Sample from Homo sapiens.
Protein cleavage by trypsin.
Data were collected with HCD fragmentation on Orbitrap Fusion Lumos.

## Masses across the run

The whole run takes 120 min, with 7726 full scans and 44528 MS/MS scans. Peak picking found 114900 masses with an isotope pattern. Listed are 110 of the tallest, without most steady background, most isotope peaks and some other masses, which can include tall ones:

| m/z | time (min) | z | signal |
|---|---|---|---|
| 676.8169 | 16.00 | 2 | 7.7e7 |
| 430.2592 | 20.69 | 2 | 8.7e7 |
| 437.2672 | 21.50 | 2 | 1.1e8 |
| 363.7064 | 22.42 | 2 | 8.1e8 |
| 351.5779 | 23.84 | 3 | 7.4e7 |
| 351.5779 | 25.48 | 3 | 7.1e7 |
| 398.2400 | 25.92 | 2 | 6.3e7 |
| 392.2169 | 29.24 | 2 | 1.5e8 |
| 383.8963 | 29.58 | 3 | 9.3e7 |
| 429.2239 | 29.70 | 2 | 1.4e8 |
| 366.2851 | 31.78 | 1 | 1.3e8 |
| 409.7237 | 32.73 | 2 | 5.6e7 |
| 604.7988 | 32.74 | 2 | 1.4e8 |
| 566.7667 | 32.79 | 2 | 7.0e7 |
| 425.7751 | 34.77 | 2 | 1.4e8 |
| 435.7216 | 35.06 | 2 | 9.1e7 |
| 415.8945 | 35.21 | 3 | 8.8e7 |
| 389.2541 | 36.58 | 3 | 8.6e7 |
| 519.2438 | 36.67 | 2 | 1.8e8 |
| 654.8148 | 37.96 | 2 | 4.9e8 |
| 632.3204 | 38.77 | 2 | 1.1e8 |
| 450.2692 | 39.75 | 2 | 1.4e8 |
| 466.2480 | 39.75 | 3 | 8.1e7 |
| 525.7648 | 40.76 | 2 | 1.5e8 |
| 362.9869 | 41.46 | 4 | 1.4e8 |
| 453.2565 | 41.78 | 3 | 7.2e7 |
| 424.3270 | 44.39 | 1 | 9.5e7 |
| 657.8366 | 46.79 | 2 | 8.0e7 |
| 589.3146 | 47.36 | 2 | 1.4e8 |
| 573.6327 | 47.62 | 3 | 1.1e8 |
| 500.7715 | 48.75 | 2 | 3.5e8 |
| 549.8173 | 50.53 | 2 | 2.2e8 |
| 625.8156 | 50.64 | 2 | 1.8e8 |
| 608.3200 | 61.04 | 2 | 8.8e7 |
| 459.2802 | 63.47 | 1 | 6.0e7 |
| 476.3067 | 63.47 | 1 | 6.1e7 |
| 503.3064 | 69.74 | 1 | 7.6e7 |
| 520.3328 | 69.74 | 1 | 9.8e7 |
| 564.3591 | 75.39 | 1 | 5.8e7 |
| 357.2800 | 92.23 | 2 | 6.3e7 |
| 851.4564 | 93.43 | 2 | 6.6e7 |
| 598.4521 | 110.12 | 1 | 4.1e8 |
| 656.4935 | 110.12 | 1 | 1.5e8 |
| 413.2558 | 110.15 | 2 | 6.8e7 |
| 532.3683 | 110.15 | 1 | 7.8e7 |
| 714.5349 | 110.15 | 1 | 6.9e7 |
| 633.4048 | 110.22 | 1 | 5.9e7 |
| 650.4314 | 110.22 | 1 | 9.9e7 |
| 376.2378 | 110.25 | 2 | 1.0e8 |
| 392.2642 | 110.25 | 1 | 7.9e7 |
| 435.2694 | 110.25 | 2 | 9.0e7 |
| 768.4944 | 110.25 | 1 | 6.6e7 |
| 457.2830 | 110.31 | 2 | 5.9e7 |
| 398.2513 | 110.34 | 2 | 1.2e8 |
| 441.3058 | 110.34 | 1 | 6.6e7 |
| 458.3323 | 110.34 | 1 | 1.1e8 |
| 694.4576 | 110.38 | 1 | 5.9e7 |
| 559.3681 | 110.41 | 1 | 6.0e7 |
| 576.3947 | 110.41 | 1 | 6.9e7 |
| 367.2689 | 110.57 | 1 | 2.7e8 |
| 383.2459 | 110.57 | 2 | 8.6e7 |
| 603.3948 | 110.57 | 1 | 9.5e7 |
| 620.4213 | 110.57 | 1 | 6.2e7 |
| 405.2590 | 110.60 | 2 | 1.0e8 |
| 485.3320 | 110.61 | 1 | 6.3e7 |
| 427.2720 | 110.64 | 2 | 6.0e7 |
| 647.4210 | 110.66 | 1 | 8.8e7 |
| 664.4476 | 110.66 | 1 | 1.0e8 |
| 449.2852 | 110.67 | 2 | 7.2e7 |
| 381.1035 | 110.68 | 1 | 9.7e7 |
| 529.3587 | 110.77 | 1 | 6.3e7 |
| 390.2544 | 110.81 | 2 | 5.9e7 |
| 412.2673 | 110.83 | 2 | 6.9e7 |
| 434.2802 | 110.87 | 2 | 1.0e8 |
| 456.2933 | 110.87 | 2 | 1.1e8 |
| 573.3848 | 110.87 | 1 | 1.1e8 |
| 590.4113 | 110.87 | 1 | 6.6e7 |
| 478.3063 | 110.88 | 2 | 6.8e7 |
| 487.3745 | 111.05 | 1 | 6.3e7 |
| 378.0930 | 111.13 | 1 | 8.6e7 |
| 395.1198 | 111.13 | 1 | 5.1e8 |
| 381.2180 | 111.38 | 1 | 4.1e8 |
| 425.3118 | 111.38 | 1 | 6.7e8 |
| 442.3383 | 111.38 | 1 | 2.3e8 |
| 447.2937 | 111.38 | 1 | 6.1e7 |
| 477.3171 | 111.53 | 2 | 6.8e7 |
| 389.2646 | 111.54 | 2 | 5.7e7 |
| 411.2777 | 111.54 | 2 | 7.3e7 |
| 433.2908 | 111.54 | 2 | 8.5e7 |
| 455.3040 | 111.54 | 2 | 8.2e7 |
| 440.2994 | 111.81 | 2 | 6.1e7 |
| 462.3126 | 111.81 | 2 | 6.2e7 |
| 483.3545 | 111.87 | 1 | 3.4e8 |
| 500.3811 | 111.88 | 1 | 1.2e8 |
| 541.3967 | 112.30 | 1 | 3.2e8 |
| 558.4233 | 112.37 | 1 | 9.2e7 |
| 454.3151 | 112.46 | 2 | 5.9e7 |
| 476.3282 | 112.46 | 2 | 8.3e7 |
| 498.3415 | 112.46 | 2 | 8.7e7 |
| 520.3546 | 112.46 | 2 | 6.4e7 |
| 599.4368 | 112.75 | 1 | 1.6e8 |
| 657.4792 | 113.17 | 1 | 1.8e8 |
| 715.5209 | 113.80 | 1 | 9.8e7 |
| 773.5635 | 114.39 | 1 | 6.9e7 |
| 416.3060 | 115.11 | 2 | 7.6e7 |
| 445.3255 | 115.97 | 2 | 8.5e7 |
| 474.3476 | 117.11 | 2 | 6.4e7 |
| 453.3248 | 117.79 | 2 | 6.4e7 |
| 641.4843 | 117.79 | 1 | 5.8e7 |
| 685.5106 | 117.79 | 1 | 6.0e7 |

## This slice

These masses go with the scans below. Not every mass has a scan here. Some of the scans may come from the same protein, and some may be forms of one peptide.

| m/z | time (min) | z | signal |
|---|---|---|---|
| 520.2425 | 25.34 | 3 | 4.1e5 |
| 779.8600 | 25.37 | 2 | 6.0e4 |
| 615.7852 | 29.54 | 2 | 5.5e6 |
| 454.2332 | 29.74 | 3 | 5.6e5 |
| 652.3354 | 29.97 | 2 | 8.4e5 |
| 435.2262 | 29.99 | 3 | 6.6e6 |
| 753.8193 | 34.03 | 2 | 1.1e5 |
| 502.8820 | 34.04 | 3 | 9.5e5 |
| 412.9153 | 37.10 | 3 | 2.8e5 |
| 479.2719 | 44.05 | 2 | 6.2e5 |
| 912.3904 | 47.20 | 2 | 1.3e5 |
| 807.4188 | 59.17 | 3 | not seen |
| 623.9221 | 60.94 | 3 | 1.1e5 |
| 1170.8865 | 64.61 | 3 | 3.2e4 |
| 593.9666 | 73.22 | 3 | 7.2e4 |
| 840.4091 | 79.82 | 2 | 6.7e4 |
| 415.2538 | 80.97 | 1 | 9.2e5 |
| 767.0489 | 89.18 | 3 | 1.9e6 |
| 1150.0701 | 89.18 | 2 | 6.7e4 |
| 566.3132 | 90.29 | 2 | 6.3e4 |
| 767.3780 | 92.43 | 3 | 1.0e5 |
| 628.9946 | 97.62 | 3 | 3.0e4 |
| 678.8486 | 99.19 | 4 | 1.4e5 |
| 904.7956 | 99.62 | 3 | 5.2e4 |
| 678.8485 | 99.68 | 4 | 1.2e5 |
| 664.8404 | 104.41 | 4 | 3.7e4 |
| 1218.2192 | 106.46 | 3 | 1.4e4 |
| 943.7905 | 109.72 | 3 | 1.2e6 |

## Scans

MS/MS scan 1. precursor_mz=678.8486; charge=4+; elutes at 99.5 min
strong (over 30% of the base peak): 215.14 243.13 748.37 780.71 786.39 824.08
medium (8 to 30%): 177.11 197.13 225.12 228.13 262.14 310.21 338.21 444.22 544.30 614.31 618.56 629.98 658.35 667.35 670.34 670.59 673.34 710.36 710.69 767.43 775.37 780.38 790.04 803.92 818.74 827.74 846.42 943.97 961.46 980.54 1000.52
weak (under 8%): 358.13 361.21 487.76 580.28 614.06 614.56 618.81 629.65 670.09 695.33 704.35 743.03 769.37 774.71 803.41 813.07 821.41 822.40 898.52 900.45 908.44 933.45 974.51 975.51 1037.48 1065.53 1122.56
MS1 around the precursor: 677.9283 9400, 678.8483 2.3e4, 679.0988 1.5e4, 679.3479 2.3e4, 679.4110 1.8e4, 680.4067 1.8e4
Likeliest peptide: ELINNELSH(cam)FLEEIKEQEVVDK
Confidence: good
Assigned peaks: 215.14 -> a2; 225.12 -> b2-H2O; 228.13 -> internal IN; 243.13 -> b2; 262.14 -> y2; 338.21 -> b3-H2O; 358.13 -> internal NNE; 361.21 -> y3; 487.76 -> y8^2; 544.30 -> y9^2; 629.65 -> y15^3; 667.35 -> y16^3; 673.34 -> y11^2; 695.33 -> b6-H2O; 710.36 -> y17^3; 710.69 -> y17^3 iso1; 748.37 -> y18^3; 786.39 -> y19^3; 803.41 -> y13^2; 803.92 -> y13^2 iso1; 824.08 -> y20^3; 846.42 -> y7; 900.45 -> y14^2; 943.97 -> y15^2; 974.51 -> y8; 1000.52 -> y16^2

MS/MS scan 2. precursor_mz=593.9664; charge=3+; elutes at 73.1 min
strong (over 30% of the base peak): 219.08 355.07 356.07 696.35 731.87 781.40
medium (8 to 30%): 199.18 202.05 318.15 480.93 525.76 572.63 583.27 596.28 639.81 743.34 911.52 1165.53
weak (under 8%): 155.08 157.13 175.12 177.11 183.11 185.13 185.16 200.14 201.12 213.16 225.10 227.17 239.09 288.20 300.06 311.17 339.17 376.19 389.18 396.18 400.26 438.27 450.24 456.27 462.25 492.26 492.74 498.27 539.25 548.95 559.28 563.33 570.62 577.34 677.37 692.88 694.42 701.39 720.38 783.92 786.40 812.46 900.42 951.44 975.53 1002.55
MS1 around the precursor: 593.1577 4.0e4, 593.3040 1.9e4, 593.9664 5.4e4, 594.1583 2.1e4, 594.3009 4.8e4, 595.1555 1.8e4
Likeliest peptide: unknown

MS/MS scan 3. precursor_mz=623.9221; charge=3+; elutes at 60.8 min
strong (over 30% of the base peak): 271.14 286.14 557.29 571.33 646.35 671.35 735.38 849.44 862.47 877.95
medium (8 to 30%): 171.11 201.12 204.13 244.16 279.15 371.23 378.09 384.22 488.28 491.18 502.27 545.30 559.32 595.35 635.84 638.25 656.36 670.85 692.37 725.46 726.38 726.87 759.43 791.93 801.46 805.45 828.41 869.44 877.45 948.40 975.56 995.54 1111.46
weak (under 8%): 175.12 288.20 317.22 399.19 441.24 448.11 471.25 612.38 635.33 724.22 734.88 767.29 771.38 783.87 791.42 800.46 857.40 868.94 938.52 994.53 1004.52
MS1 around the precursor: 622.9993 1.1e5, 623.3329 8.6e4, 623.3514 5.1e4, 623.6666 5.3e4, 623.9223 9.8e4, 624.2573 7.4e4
Likeliest peptide: DDM(ox)IFEDC(cam)GDVPSEPK
Confidence: firm
Assigned peaks: 244.16 -> y2; 279.15 -> y5^2; 378.09 -> b3; 491.18 -> b4; 557.29 -> y5; 638.25 -> b5; 656.36 -> y6; 767.29 -> b6; 771.38 -> y7; 828.41 -> y8
Looks chimeric with: IGDLQAFQGHGAGNLAGLK [z=3] - 171.11 -> b2; 286.14 -> b3; 317.22 -> y3; 800.46 -> y9; 994.53 -> y11

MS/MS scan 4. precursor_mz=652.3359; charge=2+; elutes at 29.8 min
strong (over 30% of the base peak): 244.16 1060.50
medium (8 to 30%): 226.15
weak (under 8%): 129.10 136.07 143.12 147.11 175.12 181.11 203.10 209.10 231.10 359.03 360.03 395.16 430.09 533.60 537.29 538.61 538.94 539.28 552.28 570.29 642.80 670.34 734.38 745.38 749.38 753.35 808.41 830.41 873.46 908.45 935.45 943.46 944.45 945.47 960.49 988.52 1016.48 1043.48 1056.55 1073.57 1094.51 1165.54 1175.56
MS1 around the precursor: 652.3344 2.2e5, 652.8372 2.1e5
Likeliest peptide: TEISFRPNDPK
Confidence: firm
Assigned peaks: 129.10 -> y1-H2O; 147.11 -> y1; 203.10 -> a2; 226.15 -> y2-H2O; 231.10 -> b2; 244.16 -> y2; 537.29 -> y9^2; 552.28 -> y5-H2O; 570.29 -> y5; 734.38 -> b6; 873.46 -> y7; 943.46 -> y8-NH3; 945.47 -> b8; 960.49 -> y8; 1043.48 -> b9-NH3; 1056.55 -> y9-NH3; 1060.50 -> b9; 1073.57 -> y9

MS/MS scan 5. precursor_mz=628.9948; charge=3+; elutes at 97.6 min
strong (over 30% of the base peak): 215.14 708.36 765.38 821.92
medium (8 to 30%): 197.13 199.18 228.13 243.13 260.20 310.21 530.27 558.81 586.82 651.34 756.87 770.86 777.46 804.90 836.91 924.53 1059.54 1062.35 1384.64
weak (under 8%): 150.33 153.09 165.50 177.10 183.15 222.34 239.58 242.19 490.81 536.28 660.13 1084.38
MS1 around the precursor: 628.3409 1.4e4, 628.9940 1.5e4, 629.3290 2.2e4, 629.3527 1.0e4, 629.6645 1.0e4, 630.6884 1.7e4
Likeliest peptide: ELINNELSH(cam)FLEEIK
Confidence: tentative
Competing matches: ELINNELSHFLE(cam)EIK (speculative); ELINNELSHFLEE(cam)IK (speculative)
The doubt is over which residue is modified.
Assigned peaks, taking the likeliest candidate: 215.14 -> a2; 228.13 -> internal IN; 242.19 -> y2-H2O; 243.13 -> b2; 260.20 -> y2; 530.27 -> y8^2; 586.82 -> y9^2; 651.34 -> y10^2; 708.36 -> y11^2; 756.87 -> y12-NH3^2; 765.38 -> y12^2; 821.92 -> y13^2; 1059.54 -> y8

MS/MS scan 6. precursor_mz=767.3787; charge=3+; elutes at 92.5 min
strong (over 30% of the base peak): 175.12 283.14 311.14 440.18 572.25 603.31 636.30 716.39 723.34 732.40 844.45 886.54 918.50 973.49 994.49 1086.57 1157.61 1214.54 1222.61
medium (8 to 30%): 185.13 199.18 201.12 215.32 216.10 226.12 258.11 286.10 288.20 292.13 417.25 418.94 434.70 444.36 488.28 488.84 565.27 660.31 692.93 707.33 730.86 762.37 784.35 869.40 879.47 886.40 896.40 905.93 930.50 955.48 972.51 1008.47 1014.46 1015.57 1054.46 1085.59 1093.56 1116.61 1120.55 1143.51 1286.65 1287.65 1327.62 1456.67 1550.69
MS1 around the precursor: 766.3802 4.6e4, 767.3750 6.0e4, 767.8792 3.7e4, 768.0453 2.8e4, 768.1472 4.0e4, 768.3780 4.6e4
Likeliest peptide: HQADIASYQEAIQ(deam)QLDAELR
Confidence: firm
Assigned peaks: 175.12 -> y1; 185.13 -> internal IA; 258.11 -> internal QE; 283.14 -> b5^2; 288.20 -> y2; 292.13 -> internal YQ; 417.25 -> y3; 434.70 -> b8-H2O^2; 488.28 -> y4; 565.27 -> b5; 572.25 -> b10^2; 603.31 -> y5; 636.30 -> b6; 716.39 -> y6; 723.34 -> b7; 784.35 -> b14-NH3^2; 844.45 -> y7; 886.40 -> b8; 955.48 -> y8-H2O; 973.49 -> y8; 1014.46 -> b9; 1086.57 -> y9; 1143.51 -> b10; 1157.61 -> y10; 1214.54 -> b11; 1286.65 -> y11; 1287.65 -> y11 iso1; 1327.62 -> b12; 1456.67 -> b13

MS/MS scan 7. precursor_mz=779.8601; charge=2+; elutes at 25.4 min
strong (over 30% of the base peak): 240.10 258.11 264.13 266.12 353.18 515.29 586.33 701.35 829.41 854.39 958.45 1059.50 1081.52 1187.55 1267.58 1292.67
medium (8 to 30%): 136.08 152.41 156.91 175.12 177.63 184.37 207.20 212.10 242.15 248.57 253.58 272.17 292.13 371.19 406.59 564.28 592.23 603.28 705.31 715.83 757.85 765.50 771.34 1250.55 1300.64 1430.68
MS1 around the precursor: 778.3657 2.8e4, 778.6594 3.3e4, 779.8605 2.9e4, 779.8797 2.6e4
Likeliest peptide: (cam)-AYGENIGYSEKDR
Confidence: fair
Assigned peaks: 136.08 -> immonium Y; 175.12 -> y1; 264.13 -> a2; 292.13 -> b2; 592.23 -> b5; 705.31 -> b6; 715.83 -> y12^2; 771.34 -> precursor-NH3^2; 854.39 -> y7; 1081.52 -> y9; 1250.55 -> y11-NH3; 1267.58 -> y11

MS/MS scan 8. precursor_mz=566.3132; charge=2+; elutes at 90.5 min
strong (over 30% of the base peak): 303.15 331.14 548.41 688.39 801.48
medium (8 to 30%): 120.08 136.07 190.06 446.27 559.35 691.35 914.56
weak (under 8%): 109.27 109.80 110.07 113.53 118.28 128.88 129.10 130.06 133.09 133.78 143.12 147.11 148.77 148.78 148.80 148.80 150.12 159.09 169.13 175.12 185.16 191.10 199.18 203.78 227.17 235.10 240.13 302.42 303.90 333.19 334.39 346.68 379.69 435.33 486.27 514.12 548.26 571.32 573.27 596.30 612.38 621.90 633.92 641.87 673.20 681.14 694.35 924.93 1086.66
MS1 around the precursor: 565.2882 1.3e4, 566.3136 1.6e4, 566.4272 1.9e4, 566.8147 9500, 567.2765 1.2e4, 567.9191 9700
Likeliest peptide: GC(cam)LIEILASR
Confidence: firm
Assigned peaks: 175.12 -> y1; 190.06 -> a2; 199.18 -> internal LI-CO; 227.17 -> internal LI; 303.15 -> a3; 331.14 -> b3; 333.19 -> y3; 446.27 -> y4; 559.35 -> y5; 573.27 -> b5; 688.39 -> y6; 801.48 -> y7; 914.56 -> y8

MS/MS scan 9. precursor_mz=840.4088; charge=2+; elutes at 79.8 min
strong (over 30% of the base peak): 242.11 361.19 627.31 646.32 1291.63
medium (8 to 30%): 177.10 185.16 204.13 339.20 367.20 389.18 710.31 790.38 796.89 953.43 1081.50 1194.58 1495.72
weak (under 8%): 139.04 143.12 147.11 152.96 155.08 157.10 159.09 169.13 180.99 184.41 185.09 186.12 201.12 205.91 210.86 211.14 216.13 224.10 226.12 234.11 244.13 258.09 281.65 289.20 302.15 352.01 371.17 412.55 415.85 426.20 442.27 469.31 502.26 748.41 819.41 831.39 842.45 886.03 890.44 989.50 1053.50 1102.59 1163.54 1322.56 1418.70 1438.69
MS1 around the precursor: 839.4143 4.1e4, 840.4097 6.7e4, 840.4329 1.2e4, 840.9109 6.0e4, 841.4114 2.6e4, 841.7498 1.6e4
Likeliest peptide: SPGFPLQYYPYYGK
Confidence: firm
Assigned peaks: 147.11 -> y1; 155.08 -> internal PG; 157.10 -> a2; 185.09 -> b2; 186.12 -> y2-H2O; 204.13 -> y2; 211.14 -> internal PL; 224.10 -> b3-H2O; 242.11 -> b3; 302.15 -> internal PGF; 339.20 -> internal PLQ; 361.19 -> a4; 367.20 -> y3; 371.17 -> b4-H2O; 389.18 -> b4; 502.26 -> internal PLQY; 627.31 -> y5; 646.32 -> y10^2; 790.38 -> y6; 796.89 -> y13^2; 890.44 -> b8; 953.43 -> y7; 1053.50 -> b9; 1081.50 -> y8; 1194.58 -> y9; 1291.63 -> y10; 1438.69 -> y11; 1495.72 -> y12

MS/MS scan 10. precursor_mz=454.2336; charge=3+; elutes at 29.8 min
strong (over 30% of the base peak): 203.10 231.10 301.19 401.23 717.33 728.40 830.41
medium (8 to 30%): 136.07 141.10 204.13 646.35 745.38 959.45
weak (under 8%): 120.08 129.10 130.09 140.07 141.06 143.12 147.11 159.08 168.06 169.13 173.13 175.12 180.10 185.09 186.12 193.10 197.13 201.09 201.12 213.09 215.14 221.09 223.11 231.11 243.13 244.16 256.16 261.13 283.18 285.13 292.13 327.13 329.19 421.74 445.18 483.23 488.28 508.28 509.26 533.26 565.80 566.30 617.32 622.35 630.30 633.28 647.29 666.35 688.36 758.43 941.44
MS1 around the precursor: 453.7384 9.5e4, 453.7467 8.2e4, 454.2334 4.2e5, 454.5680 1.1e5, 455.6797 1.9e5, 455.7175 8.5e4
Likeliest peptide: no confident match

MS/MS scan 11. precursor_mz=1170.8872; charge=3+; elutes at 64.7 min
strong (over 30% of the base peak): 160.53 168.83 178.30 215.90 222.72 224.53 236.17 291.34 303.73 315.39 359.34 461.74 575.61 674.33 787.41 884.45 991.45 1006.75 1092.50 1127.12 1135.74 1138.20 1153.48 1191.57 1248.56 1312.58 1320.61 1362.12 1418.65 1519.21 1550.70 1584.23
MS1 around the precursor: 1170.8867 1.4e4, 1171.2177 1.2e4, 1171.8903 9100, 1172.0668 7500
Likeliest peptide: SEKETVIVEEQTEETQVTEEVTEEEEKEAK via the M+1 peak
Confidence: good
Assigned peaks: 674.33 -> b6; 787.41 -> b7; 991.45 -> y8; 1092.50 -> y9; 1191.57 -> y10; 1312.58 -> y22^2; 1320.61 -> y11; 1362.12 -> y23^2; 1418.65 -> y24^2; 1550.70 -> y13

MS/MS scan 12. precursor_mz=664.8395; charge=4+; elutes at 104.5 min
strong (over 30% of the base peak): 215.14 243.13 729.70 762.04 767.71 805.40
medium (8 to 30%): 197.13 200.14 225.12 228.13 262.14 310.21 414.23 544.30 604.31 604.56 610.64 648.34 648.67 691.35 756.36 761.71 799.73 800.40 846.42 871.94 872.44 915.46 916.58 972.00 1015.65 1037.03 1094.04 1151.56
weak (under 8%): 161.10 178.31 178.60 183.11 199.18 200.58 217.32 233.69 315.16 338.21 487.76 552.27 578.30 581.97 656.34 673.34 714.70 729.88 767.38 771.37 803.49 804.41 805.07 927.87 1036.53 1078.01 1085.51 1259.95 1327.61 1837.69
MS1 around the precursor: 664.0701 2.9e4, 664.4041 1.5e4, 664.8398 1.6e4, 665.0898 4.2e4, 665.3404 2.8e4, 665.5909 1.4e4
Against scan 1, this peptide measures about 56.04 Da lighter. The peaks in common include that scan's b2, y2, y7, y8^2, y9^2 and y11^2. Shifted by that mass, divided by the ion's charge: that scan's y18^3 to 729.70, y19^3 to 767.71, y20^3 to 805.40.
Likeliest peptide: ELINN(deam)ELSHFLEEIKEQEVVDK
Confidence: good
Competing matches: ELIN(deam)NELSHFLEEIKEQEVVDK (speculative)
The doubt is over which residue is modified.
Assigned peaks, taking the likeliest candidate: 200.14 -> internal IN-CO; 215.14 -> a2; 225.12 -> b2-H2O; 228.13 -> internal IN; 243.13 -> b2; 262.14 -> y2; 338.21 -> b3-H2O; 487.76 -> y8^2; 544.30 -> y9^2; 604.31 -> b15^3; 610.64 -> y15^3; 648.34 -> y16^3; 648.67 -> y16^3 iso1; 673.34 -> y11^2; 691.35 -> y17^3; 729.70 -> y18^3; 729.88 -> y12^2; 767.71 -> y19^3; 805.40 -> y20^3; 846.42 -> y7; 871.94 -> y14^2; 872.44 -> y14^2 iso1; 915.46 -> y15^2; 972.00 -> y16^2; 1036.53 -> y17^2; 1037.03 -> y17^2 iso1; 1094.04 -> y18^2

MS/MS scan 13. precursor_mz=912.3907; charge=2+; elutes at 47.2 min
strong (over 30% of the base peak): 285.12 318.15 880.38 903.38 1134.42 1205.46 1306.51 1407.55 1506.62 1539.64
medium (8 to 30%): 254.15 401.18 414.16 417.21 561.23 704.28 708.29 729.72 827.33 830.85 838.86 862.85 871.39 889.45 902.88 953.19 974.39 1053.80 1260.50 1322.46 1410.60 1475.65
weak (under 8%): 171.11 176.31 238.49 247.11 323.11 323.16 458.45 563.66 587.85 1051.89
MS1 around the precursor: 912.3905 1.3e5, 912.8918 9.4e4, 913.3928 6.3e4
Likeliest peptide: VAM(ox)VTTAC(cam)HEFFEHE
Confidence: firm
Assigned peaks: 171.11 -> b2; 247.11 -> internal M(ox)V; 254.15 -> b3-CH4SO; 285.12 -> y2; 318.15 -> b3; 414.16 -> y3; 417.21 -> b4; 561.23 -> y4; 704.28 -> y11^2; 708.29 -> y5; 827.33 -> y13^2; 830.85 -> y14-CH4SO^2; 838.86 -> b14^2; 862.85 -> y14^2; 880.38 -> precursor-CH4SO^2; 903.38 -> precursor-H2O^2; 974.39 -> y7; 1134.42 -> y8; 1205.46 -> y9; 1306.51 -> y10; 1407.55 -> y11; 1410.60 -> b12; 1475.65 -> b13-CH4SO; 1506.62 -> y12; 1539.64 -> b13

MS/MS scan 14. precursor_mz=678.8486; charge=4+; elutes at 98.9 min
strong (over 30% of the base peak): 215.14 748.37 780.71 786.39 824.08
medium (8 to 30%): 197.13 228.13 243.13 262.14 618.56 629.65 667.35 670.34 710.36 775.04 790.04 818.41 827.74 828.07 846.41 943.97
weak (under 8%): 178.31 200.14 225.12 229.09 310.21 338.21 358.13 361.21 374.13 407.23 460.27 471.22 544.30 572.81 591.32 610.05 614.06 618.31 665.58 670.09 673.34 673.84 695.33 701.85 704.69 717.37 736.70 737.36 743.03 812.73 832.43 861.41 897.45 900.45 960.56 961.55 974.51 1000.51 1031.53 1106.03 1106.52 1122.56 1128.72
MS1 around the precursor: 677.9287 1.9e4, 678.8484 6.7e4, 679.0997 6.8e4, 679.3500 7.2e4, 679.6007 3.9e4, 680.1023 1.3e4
Likeliest peptide: ELINNELSH(cam)FLEEIKEQEVVDK
Confidence: tentative
Competing matches: ELINNELSHFLEE(cam)IKEQEVVDK (speculative); ELINNELSHFLE(cam)EIKEQEVVDK (speculative); ELINNELSHFLEEIK(cam)EQEVVDK (speculative)
The doubt is over which residue is modified.
Assigned peaks, taking the likeliest candidate: 200.14 -> internal IN-CO; 215.14 -> a2; 225.12 -> b2-H2O; 228.13 -> internal IN; 229.09 -> internal NN; 243.13 -> b2; 262.14 -> y2; 338.21 -> b3-H2O; 358.13 -> internal NNE; 361.21 -> y3; 460.27 -> y4; 471.22 -> internal INNE; 544.30 -> y9^2; 618.31 -> y20^4; 618.56 -> y20^4 iso1; 629.65 -> y15^3; 667.35 -> y16^3; 673.34 -> y11^2; 695.33 -> b6-H2O; 710.36 -> y17^3; 717.37 -> y6; 748.37 -> y18^3; 786.39 -> y19^3; 824.08 -> y20^3; 846.41 -> y7; 861.41 -> b14-NH3^2; 900.45 -> y14^2; 943.97 -> y15^2; 974.51 -> y8; 1000.51 -> y16^2

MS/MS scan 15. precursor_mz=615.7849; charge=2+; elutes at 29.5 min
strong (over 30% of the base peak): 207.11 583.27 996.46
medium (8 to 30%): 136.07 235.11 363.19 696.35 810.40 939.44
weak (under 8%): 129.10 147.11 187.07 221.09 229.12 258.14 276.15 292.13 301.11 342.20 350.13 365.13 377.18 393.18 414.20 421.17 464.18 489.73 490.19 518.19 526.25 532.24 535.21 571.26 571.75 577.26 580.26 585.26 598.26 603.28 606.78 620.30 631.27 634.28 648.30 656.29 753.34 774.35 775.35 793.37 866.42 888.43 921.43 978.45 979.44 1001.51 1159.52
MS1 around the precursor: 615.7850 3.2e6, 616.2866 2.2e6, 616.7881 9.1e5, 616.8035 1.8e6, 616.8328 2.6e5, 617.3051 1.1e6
Likeliest peptide: AYGENIGYSEK
Confidence: firm
Assigned peaks: 129.10 -> y1-H2O; 136.07 -> immonium Y; 147.11 -> y1; 187.07 -> internal GE; 207.11 -> a2; 221.09 -> internal YG; 235.11 -> b2; 258.14 -> y2-H2O; 276.15 -> y2; 292.13 -> b3; 301.11 -> internal GEN; 350.13 -> internal YGE; 363.19 -> y3; 393.18 -> a4; 414.20 -> internal GENI; 421.17 -> b4; 464.18 -> internal YGEN; 489.73 -> y9-H2O^2; 518.19 -> b5-NH3; 526.25 -> y4; 535.21 -> b5; 571.26 -> y10-H2O^2; 571.75 -> y10-NH3^2; 580.26 -> y10^2; 583.27 -> y5; 606.78 -> precursor-H2O^2; 620.30 -> a6; 631.27 -> b6-NH3; 648.30 -> b6; 696.35 -> y6; 793.37 -> y7-NH3; 810.40 -> y7; 921.43 -> y8-H2O; 939.44 -> y8; 978.45 -> y9-H2O; 979.44 -> y9-NH3; 996.46 -> y9; 1159.52 -> y10
Looks chimeric with: GFC(cam)LPPHC(cam)SR [z=2] - 365.13 -> b3; 656.29 -> y5; 753.34 -> y6; 866.42 -> y7

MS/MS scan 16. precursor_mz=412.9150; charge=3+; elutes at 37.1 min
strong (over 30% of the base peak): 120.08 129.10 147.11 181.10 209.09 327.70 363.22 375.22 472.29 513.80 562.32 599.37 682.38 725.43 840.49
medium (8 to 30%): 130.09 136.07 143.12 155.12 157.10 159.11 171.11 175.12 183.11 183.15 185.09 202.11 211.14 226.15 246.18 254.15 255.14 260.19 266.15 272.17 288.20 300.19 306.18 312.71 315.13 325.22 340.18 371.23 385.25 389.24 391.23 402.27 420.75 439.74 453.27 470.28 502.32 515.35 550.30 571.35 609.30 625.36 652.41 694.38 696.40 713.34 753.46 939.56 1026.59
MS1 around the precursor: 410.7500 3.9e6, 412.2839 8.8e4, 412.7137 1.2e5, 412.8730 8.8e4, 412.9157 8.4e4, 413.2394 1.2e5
Likeliest peptide: IPSVSTHIK(fo)VK
Confidence: good
Assigned peaks: 129.10 -> y1-H2O; 130.09 -> y1-NH3; 147.11 -> y1; 183.15 -> a2; 211.14 -> b2; 246.18 -> y2; 375.22 -> y10^3; 402.27 -> y3; 420.75 -> y7^2; 470.28 -> y8^2; 513.80 -> y9^2; 515.35 -> y4; 562.32 -> y10^2; 609.30 -> internal PSVSTH; 652.41 -> y5; 753.46 -> y6; 840.49 -> y7; 939.56 -> y8; 1026.59 -> y9

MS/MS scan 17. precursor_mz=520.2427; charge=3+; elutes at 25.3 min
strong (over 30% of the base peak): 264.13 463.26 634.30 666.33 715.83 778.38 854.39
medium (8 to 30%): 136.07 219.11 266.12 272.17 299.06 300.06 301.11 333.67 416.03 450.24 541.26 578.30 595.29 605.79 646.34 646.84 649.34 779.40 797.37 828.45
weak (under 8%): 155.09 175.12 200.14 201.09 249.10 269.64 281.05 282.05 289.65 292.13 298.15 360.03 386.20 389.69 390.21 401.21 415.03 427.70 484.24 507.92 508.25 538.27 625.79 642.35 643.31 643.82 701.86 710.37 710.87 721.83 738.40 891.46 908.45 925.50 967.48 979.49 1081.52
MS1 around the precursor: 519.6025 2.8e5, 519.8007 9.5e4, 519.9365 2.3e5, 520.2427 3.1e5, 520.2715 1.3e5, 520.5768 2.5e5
Likeliest peptide: (cam)-AYGENIGYSEKDR
Confidence: fair
Assigned peaks: 136.07 -> immonium Y; 175.12 -> y1; 264.13 -> a2; 292.13 -> b2; 301.11 -> internal GEN; 401.21 -> y3-NH3; 427.70 -> y7^2; 484.24 -> y8^2; 541.26 -> y9^2; 605.79 -> y10^2; 625.79 -> y11-NH3^2; 634.30 -> y11^2; 715.83 -> y12^2; 797.37 -> y6; 854.39 -> y7; 967.48 -> y8; 1081.52 -> y9

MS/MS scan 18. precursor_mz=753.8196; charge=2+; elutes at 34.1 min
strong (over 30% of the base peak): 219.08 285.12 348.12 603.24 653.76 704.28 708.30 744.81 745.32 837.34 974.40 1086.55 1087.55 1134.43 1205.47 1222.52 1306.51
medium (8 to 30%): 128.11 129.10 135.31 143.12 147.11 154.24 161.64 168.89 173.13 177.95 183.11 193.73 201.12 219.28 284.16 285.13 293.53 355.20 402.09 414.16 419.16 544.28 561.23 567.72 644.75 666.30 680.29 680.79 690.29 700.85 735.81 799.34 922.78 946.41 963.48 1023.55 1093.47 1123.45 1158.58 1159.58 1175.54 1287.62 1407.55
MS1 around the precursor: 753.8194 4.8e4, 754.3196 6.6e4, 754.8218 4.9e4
Compared with scan 13, this peptide measures about 317.14 Da lighter. The peaks in common include scan 13's y4, y5, y7, y8, y9, y10, y11 and y11^2. Moved by the same mass, divided by the ion's charge: scan 13's b12 to 1093.47 (b9 here), b13 to 1222.52 (b10 here), b14^2 to 680.29 (b11^2 here).
Likeliest peptide: VTTAC(cam)HEFFEHE
Confidence: firm
Assigned peaks: 173.13 -> a2; 183.11 -> b2-H2O; 201.12 -> b2; 284.16 -> b3-H2O; 285.12 -> y2; 355.20 -> b4-H2O; 414.16 -> y3; 561.23 -> y4; 567.72 -> y8^2; 603.24 -> y9^2; 644.75 -> y10-H2O^2; 653.76 -> y10^2; 680.29 -> b11^2; 680.79 -> b11^2 iso1; 690.29 -> y5-H2O; 704.28 -> y11^2; 708.30 -> y5; 744.81 -> precursor-H2O^2; 745.32 -> precursor-H2O^2 iso1; 799.34 -> b7; 837.34 -> y6; 946.41 -> b8; 974.40 -> y7; 1093.47 -> b9; 1134.43 -> y8; 1205.47 -> y9; 1222.52 -> b10; 1306.51 -> y10; 1407.55 -> y11

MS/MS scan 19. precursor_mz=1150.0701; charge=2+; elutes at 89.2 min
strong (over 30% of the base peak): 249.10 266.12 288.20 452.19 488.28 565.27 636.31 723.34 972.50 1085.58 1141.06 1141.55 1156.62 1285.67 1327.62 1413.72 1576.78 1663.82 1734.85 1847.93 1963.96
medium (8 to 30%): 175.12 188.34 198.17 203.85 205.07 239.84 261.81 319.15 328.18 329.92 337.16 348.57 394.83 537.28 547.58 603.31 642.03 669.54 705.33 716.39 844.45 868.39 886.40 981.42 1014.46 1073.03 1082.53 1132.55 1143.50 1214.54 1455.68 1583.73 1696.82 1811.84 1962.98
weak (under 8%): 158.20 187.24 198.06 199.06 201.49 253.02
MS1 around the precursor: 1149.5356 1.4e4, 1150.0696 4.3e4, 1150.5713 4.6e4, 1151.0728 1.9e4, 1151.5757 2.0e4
Compared with scan 6, this peptide measures about 0.99 Da lighter. Shared peaks include that scan's b11, b12, y1, y2, y4, y5, y6 and y7. Moved by the same mass: that scan's b13 to 1455.68, y8 to 972.50, y9 to 1085.58, y10 to 1156.62, y11 to 1285.67.
Likeliest peptide: HQADIASYQEAIQQLDAELR
Confidence: firm
Assigned peaks: 175.12 -> y1; 249.10 -> b2-NH3; 266.12 -> b2; 288.20 -> y2; 319.15 -> b3-H2O; 337.16 -> b3; 452.19 -> b4; 488.28 -> y4; 537.28 -> a5; 565.27 -> b5; 603.31 -> y5; 636.31 -> b6; 705.33 -> b7-H2O; 716.39 -> y6; 723.34 -> b7; 844.45 -> y7; 868.39 -> b8-H2O; 886.40 -> b8; 972.50 -> y8; 1014.46 -> b9; 1073.03 -> y19-NH3^2; 1085.58 -> y9; 1141.06 -> precursor-H2O^2; 1141.55 -> precursor-NH3^2; 1143.50 -> b10; 1156.62 -> y10; 1214.54 -> b11; 1285.67 -> y11; 1327.62 -> b12; 1413.72 -> y12; 1455.68 -> b13; 1576.78 -> y13; 1583.73 -> b14; 1663.82 -> y14; 1696.82 -> b15; 1734.85 -> y15; 1811.84 -> b16; 1847.93 -> y16; 1962.98 -> y17

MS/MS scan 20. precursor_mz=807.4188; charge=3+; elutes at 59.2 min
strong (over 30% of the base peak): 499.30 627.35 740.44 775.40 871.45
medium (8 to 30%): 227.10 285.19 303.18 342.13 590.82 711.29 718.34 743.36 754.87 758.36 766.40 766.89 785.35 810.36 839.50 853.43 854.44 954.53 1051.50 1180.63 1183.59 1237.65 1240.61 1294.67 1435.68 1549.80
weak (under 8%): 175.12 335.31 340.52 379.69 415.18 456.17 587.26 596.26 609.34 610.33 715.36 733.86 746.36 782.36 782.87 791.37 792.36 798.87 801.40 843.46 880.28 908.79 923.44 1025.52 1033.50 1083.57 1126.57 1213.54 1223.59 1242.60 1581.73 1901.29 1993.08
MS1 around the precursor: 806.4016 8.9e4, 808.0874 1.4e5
Likeliest peptide: (cam)-VKEESQLPGTGGPEDVLQPVQR
Confidence: tentative
Competing matches: VK(cam)EESQLPGTGGPEDVLQPVQR (speculative)
The doubt is over which residue is modified.
Assigned peaks, taking the likeliest candidate: 175.12 -> y1; 227.10 -> internal PE; 285.19 -> b2; 303.18 -> y2; 342.13 -> internal PED; 379.69 -> b6^2; 499.30 -> y4; 590.82 -> y10^2; 610.33 -> y5-NH3; 627.35 -> y5; 740.44 -> y6; 758.36 -> b6; 766.40 -> y15-H2O^2; 766.89 -> y15-NH3^2; 775.40 -> y15^2; 782.36 -> b15-H2O^2; 782.87 -> b15-H2O^2 iso1; 791.37 -> b15^2; 839.50 -> y7; 843.46 -> a7; 853.43 -> b7-H2O; 871.45 -> b7; 954.53 -> y8; 1025.52 -> b9; 1083.57 -> y9; 1126.57 -> b10; 1180.63 -> y10; 1183.59 -> b11; 1223.59 -> b12-NH3; 1237.65 -> y11; 1240.61 -> b12; 1294.67 -> y12; 1549.80 -> y15; 1581.73 -> b15

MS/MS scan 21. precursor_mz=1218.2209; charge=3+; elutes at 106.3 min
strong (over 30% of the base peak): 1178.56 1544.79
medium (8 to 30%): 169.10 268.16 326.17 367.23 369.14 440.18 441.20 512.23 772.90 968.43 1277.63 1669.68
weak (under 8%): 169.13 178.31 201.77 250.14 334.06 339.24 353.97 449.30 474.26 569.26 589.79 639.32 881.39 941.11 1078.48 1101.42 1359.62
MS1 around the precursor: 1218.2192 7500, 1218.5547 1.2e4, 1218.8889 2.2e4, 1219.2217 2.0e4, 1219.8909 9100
Likeliest peptide: (pyro)-QEQAPVEDAGPTGANEDDSDVPAVVPLSEYDAVER
Confidence: tentative
Assigned peaks: 169.10 -> internal AP; 268.16 -> internal APV; 326.17 -> internal PVE; 367.23 -> internal VPAV; 369.14 -> b3; 440.18 -> b4; 441.20 -> y7^2; 474.26 -> y4; 512.23 -> internal PVEDA; 569.26 -> internal PVEDAG; 589.79 -> y10^2; 639.32 -> y11^2; 772.90 -> y14^2; 968.43 -> y8; 1178.56 -> y10; 1277.63 -> y11; 1544.79 -> y14

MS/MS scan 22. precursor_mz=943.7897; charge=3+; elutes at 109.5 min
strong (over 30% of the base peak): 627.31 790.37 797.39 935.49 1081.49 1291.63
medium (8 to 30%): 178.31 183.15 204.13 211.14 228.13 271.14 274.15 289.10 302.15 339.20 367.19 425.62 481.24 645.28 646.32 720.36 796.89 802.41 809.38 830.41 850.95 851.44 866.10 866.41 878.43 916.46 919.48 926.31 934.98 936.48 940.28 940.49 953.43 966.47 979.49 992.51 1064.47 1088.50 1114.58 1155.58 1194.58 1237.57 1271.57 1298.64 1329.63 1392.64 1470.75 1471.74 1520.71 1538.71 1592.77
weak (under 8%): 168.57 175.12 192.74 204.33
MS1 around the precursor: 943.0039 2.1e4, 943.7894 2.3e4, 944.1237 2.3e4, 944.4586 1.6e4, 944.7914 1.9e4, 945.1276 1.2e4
Relative to scan 9, the neutral mass is about 1149.54 Da heavier. The peaks in common include scan 9's y5, y6, y7, y8, y9, y10, y10^2 and y13^2. Shifted by that mass: scan 9's b4 to 1538.71 (b15 here).
Likeliest peptide: VGNVEYFGLGNSPGFPLQYYPYYGK
Confidence: firm
Assigned peaks: 183.15 -> internal PL-CO; 204.13 -> y2; 211.14 -> internal PL; 228.13 -> internal GLG; 271.14 -> b3; 302.15 -> internal PGF; 339.20 -> internal PLQ; 367.19 -> y3; 481.24 -> b5-H2O; 627.31 -> y5; 645.28 -> b6-NH3; 646.32 -> y10^2; 790.37 -> y6; 796.89 -> y13^2; 797.39 -> y13^2 iso1; 809.38 -> b7; 866.41 -> b8; 953.43 -> y7; 979.49 -> b9; 1064.47 -> y8-NH3; 1081.49 -> y8; 1194.58 -> y9; 1237.57 -> b12; 1291.63 -> y10; 1520.71 -> b15-H2O; 1538.71 -> b15; 1592.77 -> y13

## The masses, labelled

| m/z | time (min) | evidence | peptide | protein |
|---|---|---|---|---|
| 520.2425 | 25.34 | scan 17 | (cam)-AYGENIGYSEKDR (uncertain) | ATP1B1, if the peptide is right |
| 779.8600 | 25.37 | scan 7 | (cam)-AYGENIGYSEKDR (uncertain) | ATP1B1, if the peptide is right |
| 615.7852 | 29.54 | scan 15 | AYGENIGYSEK | ATP1B1 |
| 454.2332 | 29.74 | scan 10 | no label | - |
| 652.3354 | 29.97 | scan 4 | TEISFRPNDPK | ATP1B1 |
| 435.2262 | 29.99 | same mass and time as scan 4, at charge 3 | TEISFRPNDPK | ATP1B1 |
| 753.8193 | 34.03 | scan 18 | VTTAC(cam)HEFFEHE | S100B |
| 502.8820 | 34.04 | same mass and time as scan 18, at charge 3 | VTTAC(cam)HEFFEHE | S100B |
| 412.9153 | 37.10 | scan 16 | IPSVSTHIK(fo)VK | NEFH |
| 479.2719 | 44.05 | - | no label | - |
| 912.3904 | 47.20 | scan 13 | VAM(ox)VTTAC(cam)HEFFEHE | S100B |
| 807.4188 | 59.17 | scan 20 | (cam)-VKEESQLPGTGGPEDVLQPVQR (uncertain) | AKAP12, if the peptide is right |
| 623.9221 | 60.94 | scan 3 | DDM(ox)IFEDC(cam)GDVPSEPK | ATP1B1 |
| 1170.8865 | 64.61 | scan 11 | SEKETVIVEEQTEETQVTEEVTEEEEKEAK via the M+1 peak | NEFH |
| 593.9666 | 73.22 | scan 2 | no label | - |
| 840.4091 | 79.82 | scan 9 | SPGFPLQYYPYYGK | ATP1B1 |
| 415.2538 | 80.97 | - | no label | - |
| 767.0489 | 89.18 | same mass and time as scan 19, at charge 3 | HQADIASYQEAIQQLDAELR | NEFH |
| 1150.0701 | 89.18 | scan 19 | HQADIASYQEAIQQLDAELR | NEFH |
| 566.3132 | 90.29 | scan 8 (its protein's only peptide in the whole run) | GC(cam)LIEILASR | ANXA4 (rests on one peptide) |
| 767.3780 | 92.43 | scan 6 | HQADIASYQEAIQ(deam)QLDAELR | NEFH |
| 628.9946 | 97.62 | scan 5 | ELINNELSH(cam)FLEEIK (only a guess) | S100B, if the peptide is right |
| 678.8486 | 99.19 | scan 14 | ELINNELSH(cam)FLEEIKEQEVVDK (only a guess) | S100B, if the peptide is right |
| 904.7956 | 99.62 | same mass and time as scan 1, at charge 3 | ELINNELSH(cam)FLEEIKEQEVVDK | S100B |
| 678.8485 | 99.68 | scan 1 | ELINNELSH(cam)FLEEIKEQEVVDK | S100B |
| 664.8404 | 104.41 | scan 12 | ELINN(deam)ELSHFLEEIKEQEVVDK (site uncertain) | S100B |
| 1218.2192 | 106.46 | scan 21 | (pyro)-QEQAPVEDAGPTGANEDDSDVPAVVPLSEYDAVER (uncertain) | AKAP12, if the peptide is right |
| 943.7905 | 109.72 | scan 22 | VGNVEYFGLGNSPGFPLQYYPYYGK | ATP1B1 |

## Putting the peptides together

- Scans 1, 12, 13 and 18: 3 peptides of Protein S100-B (S100B, P04271). These scans cover residues 35-56 and 78-92 of its 92 residues. Scans 5 and 14 may belong here too.
- Scans 3, 4, 9, 15 and 22: 5 peptides of Sodium/potassium-transporting ATPase subunit beta-1 (ATP1B1, P05026). These scans cover residues 86-96, 119-134, 224-248 and 278-288 of its 303 residues. Scans 7 and 17 may belong here too.
- Scans 6, 11, 16 and 19: 3 peptides of Neurofilament heavy polypeptide (NEFH, P12036). These scans cover residues 353-372, 429-439 and 450-479 of its 1020 residues.